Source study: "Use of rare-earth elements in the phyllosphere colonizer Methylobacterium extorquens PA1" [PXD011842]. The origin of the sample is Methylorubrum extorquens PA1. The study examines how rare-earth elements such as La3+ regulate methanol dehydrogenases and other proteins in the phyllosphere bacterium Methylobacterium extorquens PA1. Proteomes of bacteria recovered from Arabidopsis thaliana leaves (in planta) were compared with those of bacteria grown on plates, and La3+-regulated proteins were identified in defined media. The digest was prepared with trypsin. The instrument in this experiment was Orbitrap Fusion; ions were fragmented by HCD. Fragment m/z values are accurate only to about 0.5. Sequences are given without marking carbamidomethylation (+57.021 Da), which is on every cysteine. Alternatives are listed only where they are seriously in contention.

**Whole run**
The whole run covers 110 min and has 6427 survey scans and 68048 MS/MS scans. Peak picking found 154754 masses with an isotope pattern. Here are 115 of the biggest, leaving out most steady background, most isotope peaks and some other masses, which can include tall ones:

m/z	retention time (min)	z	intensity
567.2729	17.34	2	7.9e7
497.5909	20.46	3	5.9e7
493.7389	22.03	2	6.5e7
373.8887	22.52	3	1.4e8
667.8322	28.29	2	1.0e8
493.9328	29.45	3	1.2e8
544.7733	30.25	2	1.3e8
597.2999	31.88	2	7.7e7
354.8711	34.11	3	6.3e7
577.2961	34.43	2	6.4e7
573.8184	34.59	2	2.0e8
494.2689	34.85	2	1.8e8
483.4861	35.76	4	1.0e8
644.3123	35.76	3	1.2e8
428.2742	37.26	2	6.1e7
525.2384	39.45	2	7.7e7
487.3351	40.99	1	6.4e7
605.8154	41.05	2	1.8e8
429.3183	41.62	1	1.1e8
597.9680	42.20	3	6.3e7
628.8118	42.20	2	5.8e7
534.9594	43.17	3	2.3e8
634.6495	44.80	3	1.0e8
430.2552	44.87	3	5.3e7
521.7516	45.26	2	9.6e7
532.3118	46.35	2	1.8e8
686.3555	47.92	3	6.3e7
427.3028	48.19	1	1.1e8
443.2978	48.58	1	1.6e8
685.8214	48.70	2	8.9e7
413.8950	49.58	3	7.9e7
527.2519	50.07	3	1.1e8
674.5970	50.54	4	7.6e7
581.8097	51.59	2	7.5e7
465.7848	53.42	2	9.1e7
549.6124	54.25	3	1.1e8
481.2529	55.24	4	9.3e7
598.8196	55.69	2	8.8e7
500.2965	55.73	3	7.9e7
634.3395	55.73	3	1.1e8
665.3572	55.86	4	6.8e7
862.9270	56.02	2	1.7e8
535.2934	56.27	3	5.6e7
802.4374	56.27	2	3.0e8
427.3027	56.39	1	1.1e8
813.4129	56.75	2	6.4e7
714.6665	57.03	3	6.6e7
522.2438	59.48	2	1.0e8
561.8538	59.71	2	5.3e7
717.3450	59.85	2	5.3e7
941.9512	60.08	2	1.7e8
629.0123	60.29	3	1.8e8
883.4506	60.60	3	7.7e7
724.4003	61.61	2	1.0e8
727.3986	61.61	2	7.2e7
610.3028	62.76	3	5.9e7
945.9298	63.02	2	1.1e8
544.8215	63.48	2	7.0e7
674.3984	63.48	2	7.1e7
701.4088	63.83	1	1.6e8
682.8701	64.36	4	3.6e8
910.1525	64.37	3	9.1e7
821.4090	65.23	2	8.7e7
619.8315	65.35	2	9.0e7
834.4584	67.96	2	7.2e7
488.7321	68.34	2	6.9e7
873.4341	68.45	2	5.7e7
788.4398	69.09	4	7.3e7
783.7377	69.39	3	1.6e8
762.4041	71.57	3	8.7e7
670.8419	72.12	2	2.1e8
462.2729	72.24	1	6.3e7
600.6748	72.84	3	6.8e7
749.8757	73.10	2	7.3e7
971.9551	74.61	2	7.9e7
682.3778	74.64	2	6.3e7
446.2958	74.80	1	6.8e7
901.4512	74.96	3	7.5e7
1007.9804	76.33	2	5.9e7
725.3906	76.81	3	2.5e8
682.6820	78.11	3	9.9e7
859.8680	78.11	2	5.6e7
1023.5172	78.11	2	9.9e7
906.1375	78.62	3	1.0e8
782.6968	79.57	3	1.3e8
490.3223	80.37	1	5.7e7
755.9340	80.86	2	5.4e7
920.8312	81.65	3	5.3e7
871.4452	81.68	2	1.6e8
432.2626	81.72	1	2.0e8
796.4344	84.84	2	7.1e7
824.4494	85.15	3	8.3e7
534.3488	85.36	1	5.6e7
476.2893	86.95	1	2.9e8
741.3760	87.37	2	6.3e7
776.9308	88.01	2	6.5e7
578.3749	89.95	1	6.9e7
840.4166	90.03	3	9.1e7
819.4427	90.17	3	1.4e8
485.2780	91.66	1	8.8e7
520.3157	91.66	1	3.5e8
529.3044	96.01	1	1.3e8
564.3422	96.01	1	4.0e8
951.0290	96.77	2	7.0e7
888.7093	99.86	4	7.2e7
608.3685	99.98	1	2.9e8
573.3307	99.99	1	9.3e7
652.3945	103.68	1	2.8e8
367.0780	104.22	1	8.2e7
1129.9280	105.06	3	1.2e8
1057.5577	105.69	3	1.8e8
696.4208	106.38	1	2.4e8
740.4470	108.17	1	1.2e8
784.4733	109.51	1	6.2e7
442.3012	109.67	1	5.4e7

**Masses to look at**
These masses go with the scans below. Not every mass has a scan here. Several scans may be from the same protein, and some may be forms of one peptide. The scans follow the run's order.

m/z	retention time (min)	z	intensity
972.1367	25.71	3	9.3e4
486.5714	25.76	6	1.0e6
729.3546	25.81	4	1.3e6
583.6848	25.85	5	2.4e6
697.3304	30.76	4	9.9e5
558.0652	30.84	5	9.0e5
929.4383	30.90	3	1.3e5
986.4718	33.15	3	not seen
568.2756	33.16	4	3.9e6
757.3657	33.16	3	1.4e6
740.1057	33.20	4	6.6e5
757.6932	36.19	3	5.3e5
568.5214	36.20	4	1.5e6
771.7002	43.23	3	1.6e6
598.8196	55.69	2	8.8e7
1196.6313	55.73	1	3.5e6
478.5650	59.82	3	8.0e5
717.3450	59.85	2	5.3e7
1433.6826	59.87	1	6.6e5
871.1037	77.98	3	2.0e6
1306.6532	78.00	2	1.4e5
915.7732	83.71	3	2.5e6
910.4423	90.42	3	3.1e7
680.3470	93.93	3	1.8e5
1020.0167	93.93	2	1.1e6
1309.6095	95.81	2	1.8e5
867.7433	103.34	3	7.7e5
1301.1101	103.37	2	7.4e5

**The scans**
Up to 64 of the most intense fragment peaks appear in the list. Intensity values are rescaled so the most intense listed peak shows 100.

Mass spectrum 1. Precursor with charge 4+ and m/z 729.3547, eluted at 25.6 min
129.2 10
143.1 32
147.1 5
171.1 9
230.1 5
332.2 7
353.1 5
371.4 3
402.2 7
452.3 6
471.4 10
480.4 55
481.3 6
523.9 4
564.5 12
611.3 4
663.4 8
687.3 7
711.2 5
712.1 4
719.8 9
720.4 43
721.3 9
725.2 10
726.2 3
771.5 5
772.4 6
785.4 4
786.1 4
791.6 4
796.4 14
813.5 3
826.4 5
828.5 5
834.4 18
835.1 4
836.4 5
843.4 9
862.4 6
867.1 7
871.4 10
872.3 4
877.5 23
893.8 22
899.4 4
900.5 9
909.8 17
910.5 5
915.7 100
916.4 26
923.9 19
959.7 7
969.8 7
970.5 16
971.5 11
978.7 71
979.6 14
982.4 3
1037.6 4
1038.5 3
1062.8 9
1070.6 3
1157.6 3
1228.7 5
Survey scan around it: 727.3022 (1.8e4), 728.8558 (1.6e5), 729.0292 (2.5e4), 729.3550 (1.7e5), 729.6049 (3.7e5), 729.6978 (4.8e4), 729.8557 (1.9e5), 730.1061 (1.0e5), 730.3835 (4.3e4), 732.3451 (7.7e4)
Ion assignments: y25^3+ at 915.7, b18^2+ at 978.7, y9^2+ at 480.4, a2 at 143.1, y24^3+ at 877.5, y22^3+ at 796.4, y1-H2O or y2-H2O^2+ at 129.2, y17^2+ at 900.5, y16^2+ at 843.4, b20^2+ at 1062.8, b2 at 171.1, y6 at 663.4, y9 at 959.7, y8 at 862.4, y1 at 147.1, y12 at 1228.7, y15^2+ at 785.4
Top hit: GIDENGRPIYDDANRPGDPAKSEDGKK (confidence 99%)

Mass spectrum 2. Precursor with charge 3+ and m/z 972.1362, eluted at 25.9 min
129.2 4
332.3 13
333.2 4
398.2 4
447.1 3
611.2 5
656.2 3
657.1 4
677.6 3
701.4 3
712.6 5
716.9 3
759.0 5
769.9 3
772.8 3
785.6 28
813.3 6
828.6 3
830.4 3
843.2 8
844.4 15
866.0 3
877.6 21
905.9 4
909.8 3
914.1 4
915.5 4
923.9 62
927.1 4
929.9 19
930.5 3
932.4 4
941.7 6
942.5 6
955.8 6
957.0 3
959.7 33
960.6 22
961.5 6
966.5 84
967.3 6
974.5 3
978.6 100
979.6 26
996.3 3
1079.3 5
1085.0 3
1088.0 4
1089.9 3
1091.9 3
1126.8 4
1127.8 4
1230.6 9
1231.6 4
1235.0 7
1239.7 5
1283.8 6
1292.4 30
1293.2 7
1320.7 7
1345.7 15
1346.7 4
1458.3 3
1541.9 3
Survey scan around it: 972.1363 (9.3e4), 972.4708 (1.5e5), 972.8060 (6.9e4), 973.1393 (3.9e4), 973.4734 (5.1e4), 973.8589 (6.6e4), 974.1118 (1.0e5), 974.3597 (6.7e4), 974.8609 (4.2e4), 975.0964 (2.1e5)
Same neutral mass as scan 1, in a different charge state and at about the same time. Shared peaks include scan 1's b18^2+, y9, y15^2+ and y16^2+.
Ion assignments: b18^2+ at 978.6, precursor-H2O^3+ at 966.5, b26^3+ at 923.9, y9 at 959.7, b24^2+ at 1292.4, y15^2+ at 785.6, y9 13C at 960.6, b12 at 1345.7, b15^2+ or y8-H2O at 844.4, y3 at 332.3, b11 at 1230.6, y16^2+ at 843.2, b25^2+ at 1320.7, y9-NH3 at 942.5, y9-H2O at 941.7, b21^2+ at 1126.8, b11 13C at 1231.6, b12 13C at 1346.7
Top hit: GIDENGRPIYDDANRPGDPAKSEDGKK (confidence 90%)

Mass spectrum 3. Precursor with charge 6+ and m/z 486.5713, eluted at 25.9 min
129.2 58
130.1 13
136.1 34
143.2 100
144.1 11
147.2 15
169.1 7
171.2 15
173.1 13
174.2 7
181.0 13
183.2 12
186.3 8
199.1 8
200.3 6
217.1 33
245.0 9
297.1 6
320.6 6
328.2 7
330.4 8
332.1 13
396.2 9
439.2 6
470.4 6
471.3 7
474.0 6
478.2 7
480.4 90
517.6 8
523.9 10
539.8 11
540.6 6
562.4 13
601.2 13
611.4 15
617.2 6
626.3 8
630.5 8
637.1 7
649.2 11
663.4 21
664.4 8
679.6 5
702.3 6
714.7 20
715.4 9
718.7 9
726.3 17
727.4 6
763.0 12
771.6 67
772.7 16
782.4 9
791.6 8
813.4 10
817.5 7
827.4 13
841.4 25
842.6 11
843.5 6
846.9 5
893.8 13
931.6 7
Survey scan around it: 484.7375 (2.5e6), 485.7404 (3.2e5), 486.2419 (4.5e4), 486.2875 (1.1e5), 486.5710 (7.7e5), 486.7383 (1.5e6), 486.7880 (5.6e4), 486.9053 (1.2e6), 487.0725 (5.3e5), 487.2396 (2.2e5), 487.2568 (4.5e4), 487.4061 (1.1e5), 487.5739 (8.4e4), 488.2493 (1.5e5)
The same neutral mass as scan 1, in a different charge state and at about the same time. The peaks in common include scan 1's b2, y1, y6 and y9^2+.
Ion assignments: a2 at 143.2, y9^2+ at 480.4, y1-H2O at 129.2, imm Y at 136.1, y6 at 663.4, y1 at 147.2, b2 at 171.2, y3 at 332.1, y16^3+ at 562.4, y7^2+ at 396.2, y6 13C at 664.4, y7 at 791.6
Top hit: GIDENGRPIYDDANRPGDPAKSEDGKK (confidence 90%)

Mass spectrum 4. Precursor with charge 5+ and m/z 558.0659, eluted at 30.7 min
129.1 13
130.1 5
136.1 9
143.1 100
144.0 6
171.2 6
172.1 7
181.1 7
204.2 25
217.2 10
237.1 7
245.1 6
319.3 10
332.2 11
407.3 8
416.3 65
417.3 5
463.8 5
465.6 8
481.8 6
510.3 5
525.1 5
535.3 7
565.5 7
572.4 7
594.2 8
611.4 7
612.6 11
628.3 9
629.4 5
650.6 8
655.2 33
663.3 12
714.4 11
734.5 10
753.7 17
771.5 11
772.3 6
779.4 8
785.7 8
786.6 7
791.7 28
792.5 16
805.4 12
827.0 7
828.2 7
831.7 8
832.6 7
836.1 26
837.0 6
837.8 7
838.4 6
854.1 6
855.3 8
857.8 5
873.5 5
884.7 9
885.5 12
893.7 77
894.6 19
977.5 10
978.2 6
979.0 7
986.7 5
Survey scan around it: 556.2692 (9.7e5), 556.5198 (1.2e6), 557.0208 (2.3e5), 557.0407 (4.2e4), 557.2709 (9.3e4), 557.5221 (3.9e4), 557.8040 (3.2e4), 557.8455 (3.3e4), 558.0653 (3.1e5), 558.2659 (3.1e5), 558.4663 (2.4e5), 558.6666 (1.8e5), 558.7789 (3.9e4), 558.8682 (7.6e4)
Compared with scan 3, the neutral mass is about 128.09 Da lighter. Shared peaks include scan 3's b2. Shifted by that mass, divided by the ion's charge: that scan's y3 to 204.2 (y2 here), y6 to 535.3 (y5 here), y7 to 663.3 (y6 here), y7^2+ to 332.2 (y6^2+ here), y9^2+ to 416.3 (y8^2+ here).
Ion assignments: a2 at 143.1, y8^2+ at 416.3, y22^3+ at 791.7, y2 at 204.2, y21^3+ at 753.7, y1-H2O at 129.1, y6 at 663.3, y17^3+ at 612.6, y6^2+ at 332.2, a7 at 714.4, y7 at 734.5, y3 at 319.3, imm Y at 136.1, y8 at 831.7, y5 at 535.3, b2 at 171.2
Top hit: GIDENGRPIYDDANRPGDPAKSEDGK (confidence 90%)

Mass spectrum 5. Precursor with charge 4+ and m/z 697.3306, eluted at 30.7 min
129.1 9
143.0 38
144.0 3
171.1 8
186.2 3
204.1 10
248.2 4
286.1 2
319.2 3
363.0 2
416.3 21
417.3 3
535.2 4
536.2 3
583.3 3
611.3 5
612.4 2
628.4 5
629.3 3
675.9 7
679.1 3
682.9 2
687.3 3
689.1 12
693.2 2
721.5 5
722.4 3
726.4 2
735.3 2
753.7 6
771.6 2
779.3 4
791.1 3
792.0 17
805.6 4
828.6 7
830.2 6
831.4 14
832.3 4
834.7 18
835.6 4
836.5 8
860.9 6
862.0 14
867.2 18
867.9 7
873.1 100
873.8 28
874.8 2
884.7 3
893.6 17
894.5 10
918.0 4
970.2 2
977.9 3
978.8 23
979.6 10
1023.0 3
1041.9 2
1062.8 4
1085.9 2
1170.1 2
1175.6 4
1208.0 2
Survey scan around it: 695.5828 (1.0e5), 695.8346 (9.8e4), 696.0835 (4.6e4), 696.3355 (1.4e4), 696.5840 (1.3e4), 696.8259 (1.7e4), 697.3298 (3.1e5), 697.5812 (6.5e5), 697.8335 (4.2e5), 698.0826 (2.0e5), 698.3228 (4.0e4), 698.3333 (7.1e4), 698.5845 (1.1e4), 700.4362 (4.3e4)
The same neutral mass as scan 4, in a different charge state and at about the same time. Shared peaks include that scan's b2, y2, y3, y5, y8 and y8^2+.
Ion assignments: y24^3+ at 873.1, a2 at 143.0, b18^2+ at 978.8, y8^2+ at 416.3, y23^3+ or b15-H2O^2+ at 834.7, y8 at 831.4, b24^3+ at 862.0, y2 at 204.1, y1-H2O at 129.1, y16^2+ at 836.5, b2 at 171.1, y14^2+ at 721.5, y5 at 535.2, y8 13C at 832.3, y17^2+ at 918.0, y19^2+ at 1023.0, y2-H2O at 186.2, y3 at 319.2, b3 at 286.1, b22^2+ at 1170.1
Top hit: GIDENGRPIYDDANRPGDPAKSEDGK (confidence 99%)

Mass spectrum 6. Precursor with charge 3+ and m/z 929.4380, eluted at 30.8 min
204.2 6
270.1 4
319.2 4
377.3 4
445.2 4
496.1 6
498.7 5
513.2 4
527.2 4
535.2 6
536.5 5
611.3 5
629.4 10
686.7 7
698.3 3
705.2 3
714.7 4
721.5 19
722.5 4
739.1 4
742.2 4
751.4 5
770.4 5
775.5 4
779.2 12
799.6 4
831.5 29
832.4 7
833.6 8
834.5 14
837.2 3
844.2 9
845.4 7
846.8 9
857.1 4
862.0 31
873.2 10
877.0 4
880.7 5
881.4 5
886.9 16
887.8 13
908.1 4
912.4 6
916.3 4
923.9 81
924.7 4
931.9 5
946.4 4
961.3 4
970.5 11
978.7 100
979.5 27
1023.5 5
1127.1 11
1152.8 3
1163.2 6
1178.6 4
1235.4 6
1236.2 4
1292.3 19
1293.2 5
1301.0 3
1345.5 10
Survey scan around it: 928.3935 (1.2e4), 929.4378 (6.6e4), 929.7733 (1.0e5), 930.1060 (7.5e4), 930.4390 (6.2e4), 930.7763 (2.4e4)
Same neutral mass as scan 4, at another charge and at about the same time. The peaks in common include scan 4's y2, y3, y5 and y8.
Ion assignments: b18^2+ at 978.7, precursor-H2O^3+ at 923.9, b24^3+ at 862.0, y8 at 831.5, b24^2+ at 1292.3, y14^2+ at 721.5, y23^3+ at 834.5, y15^2+ at 779.2, b12 at 1345.5, y24^3+ at 873.2, b15^2+ at 844.2, y8 13C at 832.4, y5 at 535.2, y2 at 204.2, y3 at 319.2, b7 at 742.2, y9 at 946.4
Top hit: GIDENGRPIYDDANRPGDPAKSEDGK (confidence 90%)

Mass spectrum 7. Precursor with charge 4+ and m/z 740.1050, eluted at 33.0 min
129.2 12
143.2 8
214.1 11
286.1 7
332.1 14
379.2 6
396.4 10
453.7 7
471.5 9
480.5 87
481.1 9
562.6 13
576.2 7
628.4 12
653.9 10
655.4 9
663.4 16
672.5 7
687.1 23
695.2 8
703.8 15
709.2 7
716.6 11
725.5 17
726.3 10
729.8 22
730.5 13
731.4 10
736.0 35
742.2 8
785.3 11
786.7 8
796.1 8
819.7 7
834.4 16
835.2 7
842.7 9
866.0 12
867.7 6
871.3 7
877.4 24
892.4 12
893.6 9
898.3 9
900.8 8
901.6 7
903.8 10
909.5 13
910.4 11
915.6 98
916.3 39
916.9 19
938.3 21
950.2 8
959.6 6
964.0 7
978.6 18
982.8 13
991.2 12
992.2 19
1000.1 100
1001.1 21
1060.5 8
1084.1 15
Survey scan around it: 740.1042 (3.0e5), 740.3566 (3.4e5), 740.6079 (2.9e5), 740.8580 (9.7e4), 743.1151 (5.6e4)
Ion assignments: b18^2+ at 1000.1, y25^3+ at 915.6, y9^2+ at 480.5, precursor-H2O^4+ at 736.0, y24^3+ at 877.4, y6 at 663.4, b20^2+ at 1084.1, y3 at 332.1, b13^2+ at 730.5, y16^3+ at 562.6, b7 or y15^2+ at 785.3, b2 at 214.1, y7^2+ at 396.4, y17^2+ at 900.8, y22^3+ at 796.1, y5 at 576.2, y9 at 959.6
Top hit: (carb)-GIDENGRPIYDDANRPGDPAKSEDGKK (confidence 45%) / something else (confidence 55%)

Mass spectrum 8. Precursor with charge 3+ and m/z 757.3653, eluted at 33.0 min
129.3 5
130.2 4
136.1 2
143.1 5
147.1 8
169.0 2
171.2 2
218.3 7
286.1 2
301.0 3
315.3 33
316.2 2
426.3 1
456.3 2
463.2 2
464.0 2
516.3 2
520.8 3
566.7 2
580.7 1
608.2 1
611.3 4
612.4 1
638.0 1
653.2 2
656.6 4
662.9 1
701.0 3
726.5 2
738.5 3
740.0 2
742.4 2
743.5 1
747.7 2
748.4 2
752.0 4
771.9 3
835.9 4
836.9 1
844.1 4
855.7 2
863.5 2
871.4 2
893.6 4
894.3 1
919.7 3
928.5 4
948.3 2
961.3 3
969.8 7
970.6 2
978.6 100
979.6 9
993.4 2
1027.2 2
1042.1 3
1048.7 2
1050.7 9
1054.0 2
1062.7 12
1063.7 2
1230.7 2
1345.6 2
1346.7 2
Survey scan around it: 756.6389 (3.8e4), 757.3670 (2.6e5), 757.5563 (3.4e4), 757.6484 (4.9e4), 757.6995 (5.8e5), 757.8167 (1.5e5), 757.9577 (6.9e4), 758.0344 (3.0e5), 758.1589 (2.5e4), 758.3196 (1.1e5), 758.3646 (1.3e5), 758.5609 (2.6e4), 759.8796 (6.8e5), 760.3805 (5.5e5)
Against scan 6, this peptide measures about 516.22 Da lighter. Recurring here: that scan's b12, b15^2+ and b18^2+. Shifted by that mass, divided by the ion's charge: scan 6's y8 to 315.3 (y3 here), y14^2+ to 463.2 (y9^2+ here), y15^2+ to 520.8 (y10^2+ here).
Ion assignments: b18^2+ at 978.6, y3 at 315.3, b20^2+ at 1062.7, y19^2+ at 1050.7, y1 at 147.1, y2 at 218.3, a2 at 143.1, y1-H2O at 129.3, y17^2+ at 928.5, b15^2+ at 844.1, y20^3+ at 738.5, y10^2+ at 520.8, y9^2+ at 463.2, b12 at 1345.6, b11 at 1230.7, b2 at 171.2, b19^2+ at 1027.2, b12 13C at 1346.7
Top hit: GIDENGRPIYDDANRPGDPAK (confidence 99%)

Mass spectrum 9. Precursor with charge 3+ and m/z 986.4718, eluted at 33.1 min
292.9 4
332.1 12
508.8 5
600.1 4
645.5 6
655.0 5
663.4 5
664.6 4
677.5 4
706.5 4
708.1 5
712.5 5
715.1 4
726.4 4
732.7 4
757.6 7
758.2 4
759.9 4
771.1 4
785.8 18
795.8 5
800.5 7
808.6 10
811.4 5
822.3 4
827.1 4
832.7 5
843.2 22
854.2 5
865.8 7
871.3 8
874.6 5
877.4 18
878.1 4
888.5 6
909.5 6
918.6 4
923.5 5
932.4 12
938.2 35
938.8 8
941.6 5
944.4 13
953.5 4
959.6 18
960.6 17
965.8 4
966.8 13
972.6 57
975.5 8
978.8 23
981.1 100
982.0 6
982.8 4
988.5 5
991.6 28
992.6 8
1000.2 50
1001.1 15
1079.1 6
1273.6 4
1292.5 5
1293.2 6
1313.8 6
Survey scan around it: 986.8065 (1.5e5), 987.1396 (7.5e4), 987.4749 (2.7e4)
Ion assignments: nothing assigned
Top hit: unidentified

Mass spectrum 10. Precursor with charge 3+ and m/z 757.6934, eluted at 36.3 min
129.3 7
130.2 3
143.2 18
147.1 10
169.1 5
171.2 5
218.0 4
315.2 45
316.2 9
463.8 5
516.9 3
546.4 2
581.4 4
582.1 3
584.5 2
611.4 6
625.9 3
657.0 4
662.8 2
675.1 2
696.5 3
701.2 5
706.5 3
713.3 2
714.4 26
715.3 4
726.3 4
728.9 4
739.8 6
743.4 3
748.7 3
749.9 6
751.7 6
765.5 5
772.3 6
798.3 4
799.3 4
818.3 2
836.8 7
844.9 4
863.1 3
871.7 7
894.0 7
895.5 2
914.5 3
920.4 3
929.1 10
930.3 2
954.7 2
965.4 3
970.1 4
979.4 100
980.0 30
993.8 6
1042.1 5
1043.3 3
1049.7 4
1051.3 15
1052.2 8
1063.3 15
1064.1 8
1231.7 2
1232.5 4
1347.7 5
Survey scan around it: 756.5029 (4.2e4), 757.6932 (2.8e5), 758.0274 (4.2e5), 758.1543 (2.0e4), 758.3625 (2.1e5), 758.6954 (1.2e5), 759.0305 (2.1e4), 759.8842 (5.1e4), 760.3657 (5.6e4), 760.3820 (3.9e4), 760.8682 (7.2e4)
Compared with scan 8, the neutral mass is about 0.98 Da heavier. The peaks in common include that scan's b2, y1 and y3.
Ion assignments: b18^2+ at 979.4, y3 at 315.2, a2 at 143.2, y19^2+ at 1051.3, b20^2+ at 1063.3, y17^2+ at 929.1, y1 at 147.1, y16^2+ at 871.7, b2 at 171.2, b7-NH3 at 726.3, b7 at 743.4, b11 at 1231.7, y6 at 584.5
Top hit: GIDEN(deam)GRPIYDDANRPGDPAK (confidence 85%) / GIDENGRPIYDDAN(deam)RPGDPAK (confidence 5%)
The fragments leave the site open.

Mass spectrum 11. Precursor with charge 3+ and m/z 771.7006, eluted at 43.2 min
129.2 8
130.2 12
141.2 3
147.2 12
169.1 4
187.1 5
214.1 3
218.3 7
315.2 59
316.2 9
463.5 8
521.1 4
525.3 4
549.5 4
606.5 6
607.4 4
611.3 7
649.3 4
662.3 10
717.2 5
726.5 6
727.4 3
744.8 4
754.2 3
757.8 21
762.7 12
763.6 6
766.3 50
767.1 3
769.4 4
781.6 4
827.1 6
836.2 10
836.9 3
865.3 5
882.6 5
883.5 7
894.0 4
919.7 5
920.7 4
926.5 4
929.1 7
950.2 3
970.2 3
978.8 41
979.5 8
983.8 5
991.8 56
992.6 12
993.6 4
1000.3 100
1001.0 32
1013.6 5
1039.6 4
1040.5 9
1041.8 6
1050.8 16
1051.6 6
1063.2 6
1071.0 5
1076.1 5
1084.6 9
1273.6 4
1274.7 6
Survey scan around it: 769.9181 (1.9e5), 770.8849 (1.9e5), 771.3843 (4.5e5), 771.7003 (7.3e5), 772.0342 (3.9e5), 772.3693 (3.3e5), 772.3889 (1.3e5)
Ion assignments: b18^2+ at 1000.3, y3 at 315.2, y19^2+ at 1050.8, y1 at 147.2, y1-NH3 at 130.2, y18^3+ at 662.3, y10 at 1040.5, y1-H2O at 129.2, y2 at 218.3, b6-H2O at 611.3, b8 at 882.6, b11 at 1273.6, b2 at 214.1
Top hit: (carb)-GIDENGRPIYDDANRPGDPAK (confidence 40%) / something else (confidence 60%)

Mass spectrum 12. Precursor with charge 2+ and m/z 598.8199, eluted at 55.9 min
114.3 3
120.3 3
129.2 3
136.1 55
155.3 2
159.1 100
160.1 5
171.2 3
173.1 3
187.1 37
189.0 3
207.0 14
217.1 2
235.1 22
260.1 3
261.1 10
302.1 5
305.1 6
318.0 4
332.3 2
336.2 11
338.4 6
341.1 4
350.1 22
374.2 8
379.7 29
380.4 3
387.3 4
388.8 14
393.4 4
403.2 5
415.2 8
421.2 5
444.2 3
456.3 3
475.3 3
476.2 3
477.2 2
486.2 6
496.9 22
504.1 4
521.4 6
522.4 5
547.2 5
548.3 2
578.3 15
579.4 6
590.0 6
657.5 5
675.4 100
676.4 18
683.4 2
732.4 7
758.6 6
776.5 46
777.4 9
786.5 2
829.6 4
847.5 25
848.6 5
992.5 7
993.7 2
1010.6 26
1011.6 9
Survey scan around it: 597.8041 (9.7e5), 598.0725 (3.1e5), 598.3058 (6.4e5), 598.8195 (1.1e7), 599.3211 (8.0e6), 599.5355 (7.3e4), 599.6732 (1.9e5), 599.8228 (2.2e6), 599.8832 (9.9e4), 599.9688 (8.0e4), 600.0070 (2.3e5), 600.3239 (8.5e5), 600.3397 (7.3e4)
Ion assignments: a2 at 159.1, y7 at 675.4, imm Y at 136.1, y8 at 776.5, b2 at 187.1, y8-H2O^2+ at 379.7, y10 at 1010.6, y9 at 847.5, b3 at 350.1, y10-H2O^2+ at 496.9, y6 at 578.3, y8^2+ at 388.8, y3 at 261.1, y10 13C at 1011.6, y8 13C at 777.4, y9-H2O^2+ at 415.2, y4 at 374.2, y10-H2O at 992.5, y5 at 521.4, y8-H2O at 758.6, y6 13C at 579.4, b4 at 421.2, y9 13C at 848.6, b4-H2O at 403.2, y9-H2O at 829.6, imm F at 120.3, y1-H2O at 129.2, b3-H2O at 332.3
Top hit: SVYATPGFLGGK (confidence 99%)

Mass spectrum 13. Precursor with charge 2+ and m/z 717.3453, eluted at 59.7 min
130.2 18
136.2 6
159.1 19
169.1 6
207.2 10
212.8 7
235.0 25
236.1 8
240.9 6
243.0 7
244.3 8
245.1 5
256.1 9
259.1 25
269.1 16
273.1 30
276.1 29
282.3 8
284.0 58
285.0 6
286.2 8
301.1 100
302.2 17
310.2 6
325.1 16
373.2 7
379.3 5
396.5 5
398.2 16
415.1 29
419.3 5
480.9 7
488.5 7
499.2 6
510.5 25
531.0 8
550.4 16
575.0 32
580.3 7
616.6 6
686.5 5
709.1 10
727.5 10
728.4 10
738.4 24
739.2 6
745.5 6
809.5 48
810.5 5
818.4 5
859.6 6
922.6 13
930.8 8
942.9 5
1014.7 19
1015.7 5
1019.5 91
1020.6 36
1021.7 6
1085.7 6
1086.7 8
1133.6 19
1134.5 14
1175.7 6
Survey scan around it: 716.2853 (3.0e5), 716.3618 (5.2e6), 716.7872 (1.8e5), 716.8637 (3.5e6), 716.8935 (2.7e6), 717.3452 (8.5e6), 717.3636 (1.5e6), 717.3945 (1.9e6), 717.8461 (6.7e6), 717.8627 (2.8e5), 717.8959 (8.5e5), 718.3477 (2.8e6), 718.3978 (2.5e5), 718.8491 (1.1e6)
Ion assignments: b2 at 301.1, y9 at 1019.5, b2-NH3 at 284.0, y7 at 809.5, y9 13C at 1020.6, y5 at 575.0, a2 at 273.1, b3 at 415.1, y2 at 276.1, y2-NH3 at 259.1, y9^2+ at 510.5, y6 at 738.4, imm W at 159.1, y10 at 1133.6, b3-NH3 at 398.2, y10 13C at 1134.5, y8 at 922.6, y3-H2O at 373.2, y6 13C at 739.2, b7 at 859.6, imm Y at 136.2, y7 13C at 810.5
Top hit: NWNPIAYSPDTR (confidence 99%)

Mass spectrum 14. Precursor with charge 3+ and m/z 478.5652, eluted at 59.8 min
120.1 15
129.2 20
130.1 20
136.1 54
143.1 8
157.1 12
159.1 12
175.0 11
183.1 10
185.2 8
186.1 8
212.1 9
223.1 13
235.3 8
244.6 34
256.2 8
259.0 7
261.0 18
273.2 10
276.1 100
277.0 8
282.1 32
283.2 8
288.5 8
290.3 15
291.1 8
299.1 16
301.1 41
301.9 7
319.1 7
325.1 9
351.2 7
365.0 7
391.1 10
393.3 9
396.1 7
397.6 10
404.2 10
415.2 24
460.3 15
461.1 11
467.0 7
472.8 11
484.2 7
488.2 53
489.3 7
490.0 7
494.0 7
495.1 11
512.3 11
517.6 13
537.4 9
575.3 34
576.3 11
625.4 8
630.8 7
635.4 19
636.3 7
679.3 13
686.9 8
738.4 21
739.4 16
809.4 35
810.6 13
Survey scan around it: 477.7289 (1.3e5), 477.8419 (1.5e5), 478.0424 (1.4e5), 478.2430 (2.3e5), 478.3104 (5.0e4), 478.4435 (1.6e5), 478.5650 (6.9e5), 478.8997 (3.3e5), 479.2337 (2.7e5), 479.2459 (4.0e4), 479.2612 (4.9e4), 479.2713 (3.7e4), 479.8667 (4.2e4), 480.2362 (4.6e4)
Same neutral mass as scan 13, at another charge and at about the same time. Shared peaks include that scan's b2, b3, y2, y5, y6 and y7.
Ion assignments: y2 at 276.1, imm Y at 136.1, y4 at 488.2, b2 at 301.1, y7 at 809.4, y5 at 575.3, y4^2+ at 244.6, b3 at 415.2, y6 at 738.4, y7 13C at 810.6, imm W at 159.1, y1-H2O at 157.1, b4 at 512.3, y1 at 175.0, precursor-H2O^3+ at 472.8, y5 13C at 576.3, y3 at 391.1, a2 at 273.2, b5 at 625.4, y4 13C at 489.3, y7-H2O^2+ at 396.1, a4 at 484.2, y2-NH3 at 259.0
Top hit: NWNPIAYSPDTR (confidence 99%)

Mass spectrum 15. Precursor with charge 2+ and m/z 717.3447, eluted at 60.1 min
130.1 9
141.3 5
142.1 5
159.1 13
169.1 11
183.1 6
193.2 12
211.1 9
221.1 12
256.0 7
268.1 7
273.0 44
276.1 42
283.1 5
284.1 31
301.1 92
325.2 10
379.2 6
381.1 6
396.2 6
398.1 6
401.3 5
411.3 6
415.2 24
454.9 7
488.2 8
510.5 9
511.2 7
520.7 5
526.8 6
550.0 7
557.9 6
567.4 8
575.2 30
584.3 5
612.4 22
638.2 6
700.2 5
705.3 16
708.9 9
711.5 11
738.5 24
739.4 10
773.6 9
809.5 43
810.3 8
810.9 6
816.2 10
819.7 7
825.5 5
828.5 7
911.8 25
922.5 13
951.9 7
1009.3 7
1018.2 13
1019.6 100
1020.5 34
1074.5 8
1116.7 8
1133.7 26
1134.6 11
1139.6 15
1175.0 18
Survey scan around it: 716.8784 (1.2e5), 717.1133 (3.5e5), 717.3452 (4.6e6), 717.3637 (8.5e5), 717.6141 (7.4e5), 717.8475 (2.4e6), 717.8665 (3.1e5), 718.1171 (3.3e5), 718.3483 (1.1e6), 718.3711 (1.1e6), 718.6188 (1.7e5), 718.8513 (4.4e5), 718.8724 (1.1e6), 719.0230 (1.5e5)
The same neutral mass as scan 14, in a different charge state and at about the same time. The peaks in common include scan 14's b2, b3, y2, y4, y5, y6 and y7.
Ion assignments: y9 at 1019.6, b2 at 301.1, a2 at 273.0, y7 at 809.5, y2 at 276.1, y9 13C at 1020.5, b2-NH3 at 284.1, y5 at 575.2, y10 at 1133.7, b3 at 415.2, y6 at 738.5, y8 at 922.5, imm W at 159.1, y10 13C at 1134.6, y6 13C at 739.4, y9^2+ at 510.5, y4 at 488.2, y10^2+ at 567.4, b3-NH3 at 398.1, b2-H2O at 283.1
Top hit: NWNPIAYSPDTR (confidence 99%)

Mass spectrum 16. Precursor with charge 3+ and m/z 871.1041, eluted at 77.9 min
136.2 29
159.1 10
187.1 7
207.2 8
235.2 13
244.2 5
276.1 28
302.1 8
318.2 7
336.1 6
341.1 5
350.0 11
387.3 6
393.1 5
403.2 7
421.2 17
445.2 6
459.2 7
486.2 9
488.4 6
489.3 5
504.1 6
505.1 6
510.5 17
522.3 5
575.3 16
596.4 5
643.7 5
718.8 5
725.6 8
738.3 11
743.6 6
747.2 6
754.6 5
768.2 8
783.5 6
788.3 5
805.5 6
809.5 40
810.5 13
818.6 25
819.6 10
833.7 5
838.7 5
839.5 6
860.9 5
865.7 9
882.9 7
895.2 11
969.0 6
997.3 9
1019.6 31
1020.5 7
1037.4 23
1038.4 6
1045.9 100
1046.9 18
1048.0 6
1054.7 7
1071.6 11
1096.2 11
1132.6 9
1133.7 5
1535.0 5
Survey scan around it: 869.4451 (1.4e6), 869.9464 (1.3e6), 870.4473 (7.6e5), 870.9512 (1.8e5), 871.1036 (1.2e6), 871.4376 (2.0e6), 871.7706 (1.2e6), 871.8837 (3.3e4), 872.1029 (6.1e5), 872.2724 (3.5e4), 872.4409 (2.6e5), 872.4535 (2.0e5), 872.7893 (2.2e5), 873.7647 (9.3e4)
Compared with scan 13, the neutral mass is about 1177.61 Da heavier. Recurring here: scan 13's y2, y5, y6, y7, y9 and y9^2+.
Ion assignments: y19^2+ at 1045.9, y7 at 809.5, y9 at 1019.6, imm Y at 136.2, y2 at 276.1, y9^2+ at 510.5, b4 at 421.2, y5 at 575.3, y7 13C at 810.5, y20^2+ at 1096.2, y6 at 738.3, y16^2+ at 895.2, b3 at 350.0, y18^2+ at 997.3, y9 13C at 1020.5, b2 at 187.1, b4-H2O at 403.2, b5-H2O at 504.1, y4 at 488.4, b8-H2O at 805.5, b5 at 522.3, y15^2+ at 838.7
Top hit: SVYATPGFLGGKNWNPIAYSPDTR (confidence 99%)

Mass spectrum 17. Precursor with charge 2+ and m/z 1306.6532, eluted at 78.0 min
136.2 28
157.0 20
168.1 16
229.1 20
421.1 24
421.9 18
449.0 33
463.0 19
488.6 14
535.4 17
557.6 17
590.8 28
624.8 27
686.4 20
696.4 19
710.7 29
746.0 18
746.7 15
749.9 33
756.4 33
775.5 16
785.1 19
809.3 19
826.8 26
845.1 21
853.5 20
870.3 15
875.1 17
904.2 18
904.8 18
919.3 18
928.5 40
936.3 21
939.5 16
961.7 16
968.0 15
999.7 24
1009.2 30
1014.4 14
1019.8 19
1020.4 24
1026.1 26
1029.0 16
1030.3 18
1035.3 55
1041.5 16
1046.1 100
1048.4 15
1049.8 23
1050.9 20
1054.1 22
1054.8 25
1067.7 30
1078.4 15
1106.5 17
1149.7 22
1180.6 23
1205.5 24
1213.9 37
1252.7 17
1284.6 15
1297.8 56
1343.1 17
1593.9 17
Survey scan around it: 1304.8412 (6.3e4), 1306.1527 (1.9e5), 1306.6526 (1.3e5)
Ion assignments: nothing assigned
Top hit: not identified

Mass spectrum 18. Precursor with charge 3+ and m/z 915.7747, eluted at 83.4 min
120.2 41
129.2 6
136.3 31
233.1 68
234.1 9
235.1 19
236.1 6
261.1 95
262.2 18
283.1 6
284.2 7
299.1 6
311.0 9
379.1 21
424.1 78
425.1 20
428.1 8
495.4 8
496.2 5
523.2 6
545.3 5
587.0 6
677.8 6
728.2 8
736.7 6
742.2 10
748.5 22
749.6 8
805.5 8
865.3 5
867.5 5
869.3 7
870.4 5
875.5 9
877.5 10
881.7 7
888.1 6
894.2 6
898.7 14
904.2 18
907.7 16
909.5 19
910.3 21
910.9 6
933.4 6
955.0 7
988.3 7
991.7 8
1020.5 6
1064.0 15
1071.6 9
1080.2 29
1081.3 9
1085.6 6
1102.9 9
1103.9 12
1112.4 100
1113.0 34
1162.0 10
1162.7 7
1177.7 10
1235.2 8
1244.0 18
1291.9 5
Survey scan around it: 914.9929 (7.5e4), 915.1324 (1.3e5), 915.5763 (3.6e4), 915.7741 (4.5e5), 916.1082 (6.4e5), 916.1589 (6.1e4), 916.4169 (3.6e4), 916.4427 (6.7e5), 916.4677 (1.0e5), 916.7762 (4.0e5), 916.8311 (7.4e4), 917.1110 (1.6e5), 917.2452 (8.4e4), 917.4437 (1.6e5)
Ion assignments: y18^2+ at 1112.4, b2 at 261.1, b3 at 424.1, a2 at 233.1, imm F at 120.2, imm Y at 136.3, y6 at 748.5, b3 13C at 425.1, y14^2+ at 898.7, y9 at 1177.7, y19^2+ at 1162.0, y7 at 877.5, b5^2+ at 311.0, y6 13C at 749.6, a4 at 495.4, y8 at 991.7, y13^2+ at 805.5, y1-H2O at 129.2, b4 at 523.2, b8-NH3 at 933.4
Top hit: LFYVPSNEWGM(ox)DLWNEPVNYKK (confidence 45%) / LFYVPSNEWGM(ox)DIWNEPVNYKK (confidence 45%)
The sequence fits with Ile and with Leu.

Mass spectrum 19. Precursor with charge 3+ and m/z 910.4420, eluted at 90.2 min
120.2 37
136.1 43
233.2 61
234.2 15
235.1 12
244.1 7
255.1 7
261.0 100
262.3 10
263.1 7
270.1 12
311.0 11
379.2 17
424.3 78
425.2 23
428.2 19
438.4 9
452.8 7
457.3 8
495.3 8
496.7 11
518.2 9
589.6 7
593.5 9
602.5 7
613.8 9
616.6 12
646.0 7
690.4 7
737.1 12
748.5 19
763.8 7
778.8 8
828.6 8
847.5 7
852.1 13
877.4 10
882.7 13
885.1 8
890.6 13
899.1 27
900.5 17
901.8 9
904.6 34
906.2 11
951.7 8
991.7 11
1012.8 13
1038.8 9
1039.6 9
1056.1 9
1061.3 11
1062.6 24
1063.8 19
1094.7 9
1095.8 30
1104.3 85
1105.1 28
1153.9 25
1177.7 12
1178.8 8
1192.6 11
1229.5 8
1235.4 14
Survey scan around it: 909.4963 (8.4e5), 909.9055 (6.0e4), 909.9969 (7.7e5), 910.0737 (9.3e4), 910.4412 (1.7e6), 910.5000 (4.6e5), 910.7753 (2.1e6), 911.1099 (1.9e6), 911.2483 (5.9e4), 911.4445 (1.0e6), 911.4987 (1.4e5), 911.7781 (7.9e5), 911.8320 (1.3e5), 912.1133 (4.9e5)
Ion assignments: b2 at 261.0, y18^2+ at 1104.3, b3 at 424.3, a2 at 233.2, imm Y at 136.1, imm F at 120.2, precursor-H2O^3+ at 904.6, y19^2+ at 1153.9, b3 13C at 425.2, y6 at 748.5, y20^2+ at 1235.4, y14^2+ at 890.6, y9 at 1177.7, y8 or b16^2+ at 991.7, y7 at 877.4, y3 at 438.4, y9 13C at 1178.8, b2-NH3 at 244.1, y10^2+ at 646.0, b5-H2O at 602.5, y9^2+ at 589.6, b6-NH3 at 690.4
Top hit: LFYVPSNEWGMDLWNEPVNYKK (confidence 45%) / LFYVPSNEWGMDIWNEPVNYKK (confidence 45%)
The sequence fits with Ile and with Leu.

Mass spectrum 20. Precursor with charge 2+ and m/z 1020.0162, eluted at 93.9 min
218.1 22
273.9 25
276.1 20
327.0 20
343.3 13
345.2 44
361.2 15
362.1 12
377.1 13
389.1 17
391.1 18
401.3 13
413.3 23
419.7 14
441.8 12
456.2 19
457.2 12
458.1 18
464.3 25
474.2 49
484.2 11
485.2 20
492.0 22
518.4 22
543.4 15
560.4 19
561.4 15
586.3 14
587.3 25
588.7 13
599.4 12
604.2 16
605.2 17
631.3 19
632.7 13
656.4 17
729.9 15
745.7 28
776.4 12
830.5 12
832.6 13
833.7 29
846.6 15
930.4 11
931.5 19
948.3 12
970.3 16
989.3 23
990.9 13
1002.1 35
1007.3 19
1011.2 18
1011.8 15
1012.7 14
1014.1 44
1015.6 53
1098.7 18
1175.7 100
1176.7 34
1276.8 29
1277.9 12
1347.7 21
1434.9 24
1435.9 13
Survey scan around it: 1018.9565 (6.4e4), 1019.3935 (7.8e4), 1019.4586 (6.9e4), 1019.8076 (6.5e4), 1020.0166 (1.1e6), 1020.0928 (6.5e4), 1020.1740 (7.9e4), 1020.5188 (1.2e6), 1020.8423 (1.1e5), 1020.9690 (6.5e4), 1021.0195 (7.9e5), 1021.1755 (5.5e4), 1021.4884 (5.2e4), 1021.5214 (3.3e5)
Ion assignments: y10 at 1175.7, b5-H2O at 474.2, b4 at 345.2, y10 13C at 1176.7, y11 at 1276.8, y6 at 745.7, a5 at 464.3, b6-H2O at 587.3, b3 at 273.9, y13 at 1434.9, y2 at 218.1, y4 at 518.4, b5 at 492.0, y12 at 1347.7, y5 at 631.3, y8 at 931.5, precursor-H2O^2+ at 1011.2, b6 at 605.2, b9-H2O at 846.6, y7 at 832.6, y13 13C at 1435.9, y11 13C at 1277.9
Top hit: TN(deam)GAFLSATPFVSNINWAK (confidence 98%)

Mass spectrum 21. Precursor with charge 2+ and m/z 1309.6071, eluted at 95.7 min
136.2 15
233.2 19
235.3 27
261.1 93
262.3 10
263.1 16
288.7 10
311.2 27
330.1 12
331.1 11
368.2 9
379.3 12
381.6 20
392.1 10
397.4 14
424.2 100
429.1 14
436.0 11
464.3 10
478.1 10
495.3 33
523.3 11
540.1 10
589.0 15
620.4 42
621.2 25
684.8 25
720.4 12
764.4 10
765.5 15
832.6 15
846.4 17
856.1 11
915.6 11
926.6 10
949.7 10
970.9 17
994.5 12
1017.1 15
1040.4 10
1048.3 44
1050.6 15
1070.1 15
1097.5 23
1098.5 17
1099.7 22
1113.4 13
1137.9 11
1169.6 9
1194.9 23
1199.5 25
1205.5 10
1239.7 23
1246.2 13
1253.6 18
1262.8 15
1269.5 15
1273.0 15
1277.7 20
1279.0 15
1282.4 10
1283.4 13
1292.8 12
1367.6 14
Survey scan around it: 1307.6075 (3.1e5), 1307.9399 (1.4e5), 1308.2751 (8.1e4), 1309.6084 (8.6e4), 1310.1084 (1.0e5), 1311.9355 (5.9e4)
Ion assignments: nothing assigned
Top hit: none found

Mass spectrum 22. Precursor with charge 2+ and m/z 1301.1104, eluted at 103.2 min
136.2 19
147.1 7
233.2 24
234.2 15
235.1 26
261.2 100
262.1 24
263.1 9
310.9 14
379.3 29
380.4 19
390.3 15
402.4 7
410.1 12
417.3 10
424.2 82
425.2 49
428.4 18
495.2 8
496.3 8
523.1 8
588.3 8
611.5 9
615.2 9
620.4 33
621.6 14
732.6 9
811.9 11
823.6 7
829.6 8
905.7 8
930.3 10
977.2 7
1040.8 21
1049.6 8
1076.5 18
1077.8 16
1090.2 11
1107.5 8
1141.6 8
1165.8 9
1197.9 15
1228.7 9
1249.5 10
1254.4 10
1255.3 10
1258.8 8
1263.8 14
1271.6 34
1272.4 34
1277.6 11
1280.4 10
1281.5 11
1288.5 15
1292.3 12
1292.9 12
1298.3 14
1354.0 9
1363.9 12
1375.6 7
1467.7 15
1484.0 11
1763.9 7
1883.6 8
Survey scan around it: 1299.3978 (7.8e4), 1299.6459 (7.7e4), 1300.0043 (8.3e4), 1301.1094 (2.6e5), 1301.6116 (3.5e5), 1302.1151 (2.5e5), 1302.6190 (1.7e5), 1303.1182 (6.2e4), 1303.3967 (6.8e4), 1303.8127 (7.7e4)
Ion assignments: b2 at 261.2, y3 or b3 at 424.2, y5 or b5 at 620.4, a2 at 233.2, imm Y at 136.2, precursor-H2O^2+ at 1292.3, y10 at 1277.6, a4 at 495.2, y8 at 1049.6, y1 at 147.1, y14-NH3 at 1763.9
Top hit: LFYVPSNEWGMDLWNEPVNYK (confidence 45%) / LFYVPSNEWGMDIWNEPVNYK (confidence 45%)
The sequence fits with Ile and with Leu.

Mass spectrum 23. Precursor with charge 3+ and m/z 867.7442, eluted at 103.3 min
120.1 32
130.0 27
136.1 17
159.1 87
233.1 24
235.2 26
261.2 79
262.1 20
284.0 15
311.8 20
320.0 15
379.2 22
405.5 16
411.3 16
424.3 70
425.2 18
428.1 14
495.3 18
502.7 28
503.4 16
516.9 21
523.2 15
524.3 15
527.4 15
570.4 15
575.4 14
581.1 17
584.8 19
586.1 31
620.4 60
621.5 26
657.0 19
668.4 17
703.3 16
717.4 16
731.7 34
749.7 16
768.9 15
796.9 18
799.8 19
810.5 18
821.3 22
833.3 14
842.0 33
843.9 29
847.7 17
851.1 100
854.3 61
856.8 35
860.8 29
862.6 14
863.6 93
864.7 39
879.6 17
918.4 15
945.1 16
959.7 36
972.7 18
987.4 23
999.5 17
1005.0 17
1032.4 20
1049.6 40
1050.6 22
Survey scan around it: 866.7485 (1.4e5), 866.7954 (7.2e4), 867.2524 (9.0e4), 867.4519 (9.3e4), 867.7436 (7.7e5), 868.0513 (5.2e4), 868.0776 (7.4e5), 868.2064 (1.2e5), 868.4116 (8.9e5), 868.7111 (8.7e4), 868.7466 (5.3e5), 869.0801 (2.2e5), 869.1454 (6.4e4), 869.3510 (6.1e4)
Ion assignments: y7 at 863.6, imm W at 159.1, b2 at 261.2, y3 or b3 at 424.3, y5 or b5 at 620.4, y8 at 1049.6, y7 13C at 864.7, imm F at 120.1, y8 13C at 1050.6, b7 at 821.3, imm Y at 136.1, y4 or b4 at 523.2
Top hit: LFYVPSNEWGMDLWNEPVNYK (confidence 45%) / LFYVPSNEWGMDIWNEPVNYK (confidence 45%)
The sequence fits with Ile and with Leu.

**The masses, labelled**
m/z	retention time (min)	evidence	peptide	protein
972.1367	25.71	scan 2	GIDENGRPIYDDANRPGDPAKSEDGKK	Dehydrogenase (A0A1S1P2Q2)
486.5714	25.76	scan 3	GIDENGRPIYDDANRPGDPAKSEDGKK	Dehydrogenase (A0A1S1P2Q2)
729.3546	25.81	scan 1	GIDENGRPIYDDANRPGDPAKSEDGKK	Dehydrogenase (A0A1S1P2Q2)
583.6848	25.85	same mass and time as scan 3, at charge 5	GIDENGRPIYDDANRPGDPAKSEDGKK	Dehydrogenase (A0A1S1P2Q2)
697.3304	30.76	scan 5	GIDENGRPIYDDANRPGDPAKSEDGK	Dehydrogenase (A0A1S1P2Q2)
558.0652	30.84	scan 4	GIDENGRPIYDDANRPGDPAKSEDGK	Dehydrogenase (A0A1S1P2Q2)
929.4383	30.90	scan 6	GIDENGRPIYDDANRPGDPAKSEDGK	Dehydrogenase (A0A1S1P2Q2)
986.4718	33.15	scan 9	unlabelled	-
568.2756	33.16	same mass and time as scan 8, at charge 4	GIDENGRPIYDDANRPGDPAK	Dehydrogenase (A0A1S1P2Q2)
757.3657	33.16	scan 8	GIDENGRPIYDDANRPGDPAK	Dehydrogenase (A0A1S1P2Q2)
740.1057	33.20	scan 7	(carb)-GIDENGRPIYDDANRPGDPAKSEDGKK (only a guess)	Dehydrogenase (A0A1S1P2Q2), if the peptide is right
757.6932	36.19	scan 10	GIDEN(deam)GRPIYDDANRPGDPAK (site uncertain)	Dehydrogenase (A0A1S1P2Q2)
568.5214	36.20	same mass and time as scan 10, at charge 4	GIDEN(deam)GRPIYDDANRPGDPAK (site uncertain)	Dehydrogenase (A0A1S1P2Q2)
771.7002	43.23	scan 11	(carb)-GIDENGRPIYDDANRPGDPAK (only a guess)	Dehydrogenase (A0A1S1P2Q2), if the peptide is right
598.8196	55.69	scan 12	SVYATPGFLGGK	Dehydrogenase (A0A1S1P2Q2)
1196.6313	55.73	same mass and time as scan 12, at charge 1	SVYATPGFLGGK	Dehydrogenase (A0A1S1P2Q2)
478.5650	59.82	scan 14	NWNPIAYSPDTR	Dehydrogenase (A0A1S1P2Q2)
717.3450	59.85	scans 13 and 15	NWNPIAYSPDTR	Dehydrogenase (A0A1S1P2Q2)
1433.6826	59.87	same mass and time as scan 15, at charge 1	NWNPIAYSPDTR	Dehydrogenase (A0A1S1P2Q2)
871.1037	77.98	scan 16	SVYATPGFLGGKNWNPIAYSPDTR	Dehydrogenase (A0A1S1P2Q2)
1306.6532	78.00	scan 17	unlabelled	-
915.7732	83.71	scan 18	LFYVPSNEWGM(ox)DLWNEPVNYKK (I or L uncertain)	Dehydrogenase (A0A1S1P2Q2)
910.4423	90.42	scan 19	LFYVPSNEWGMDLWNEPVNYKK (I or L uncertain)	Dehydrogenase (A0A1S1P2Q2)
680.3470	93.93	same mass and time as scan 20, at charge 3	TN(deam)GAFLSATPFVSNINWAK	Dehydrogenase (A0A1S1P2Q2)
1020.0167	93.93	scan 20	TN(deam)GAFLSATPFVSNINWAK	Dehydrogenase (A0A1S1P2Q2)
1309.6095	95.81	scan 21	unlabelled	-
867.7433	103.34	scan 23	LFYVPSNEWGMDLWNEPVNYK (I or L uncertain)	Dehydrogenase (A0A1S1P2Q2)
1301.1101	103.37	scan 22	LFYVPSNEWGMDLWNEPVNYK (I or L uncertain)	Dehydrogenase (A0A1S1P2Q2)

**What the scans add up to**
- Scans 1, 2, 3, 4, 5, 6, 8, 10, 12, 13, 14, 15, 16, 18, 19, 20, 22 and 23: 9 peptides of Dehydrogenase (BK022_18175, A0A1S1P2Q2, Methylorubrum extorquens). These scans cover residues 354-399 and 402-447 of its 587 residues. Scans 7 and 11 may belong here too.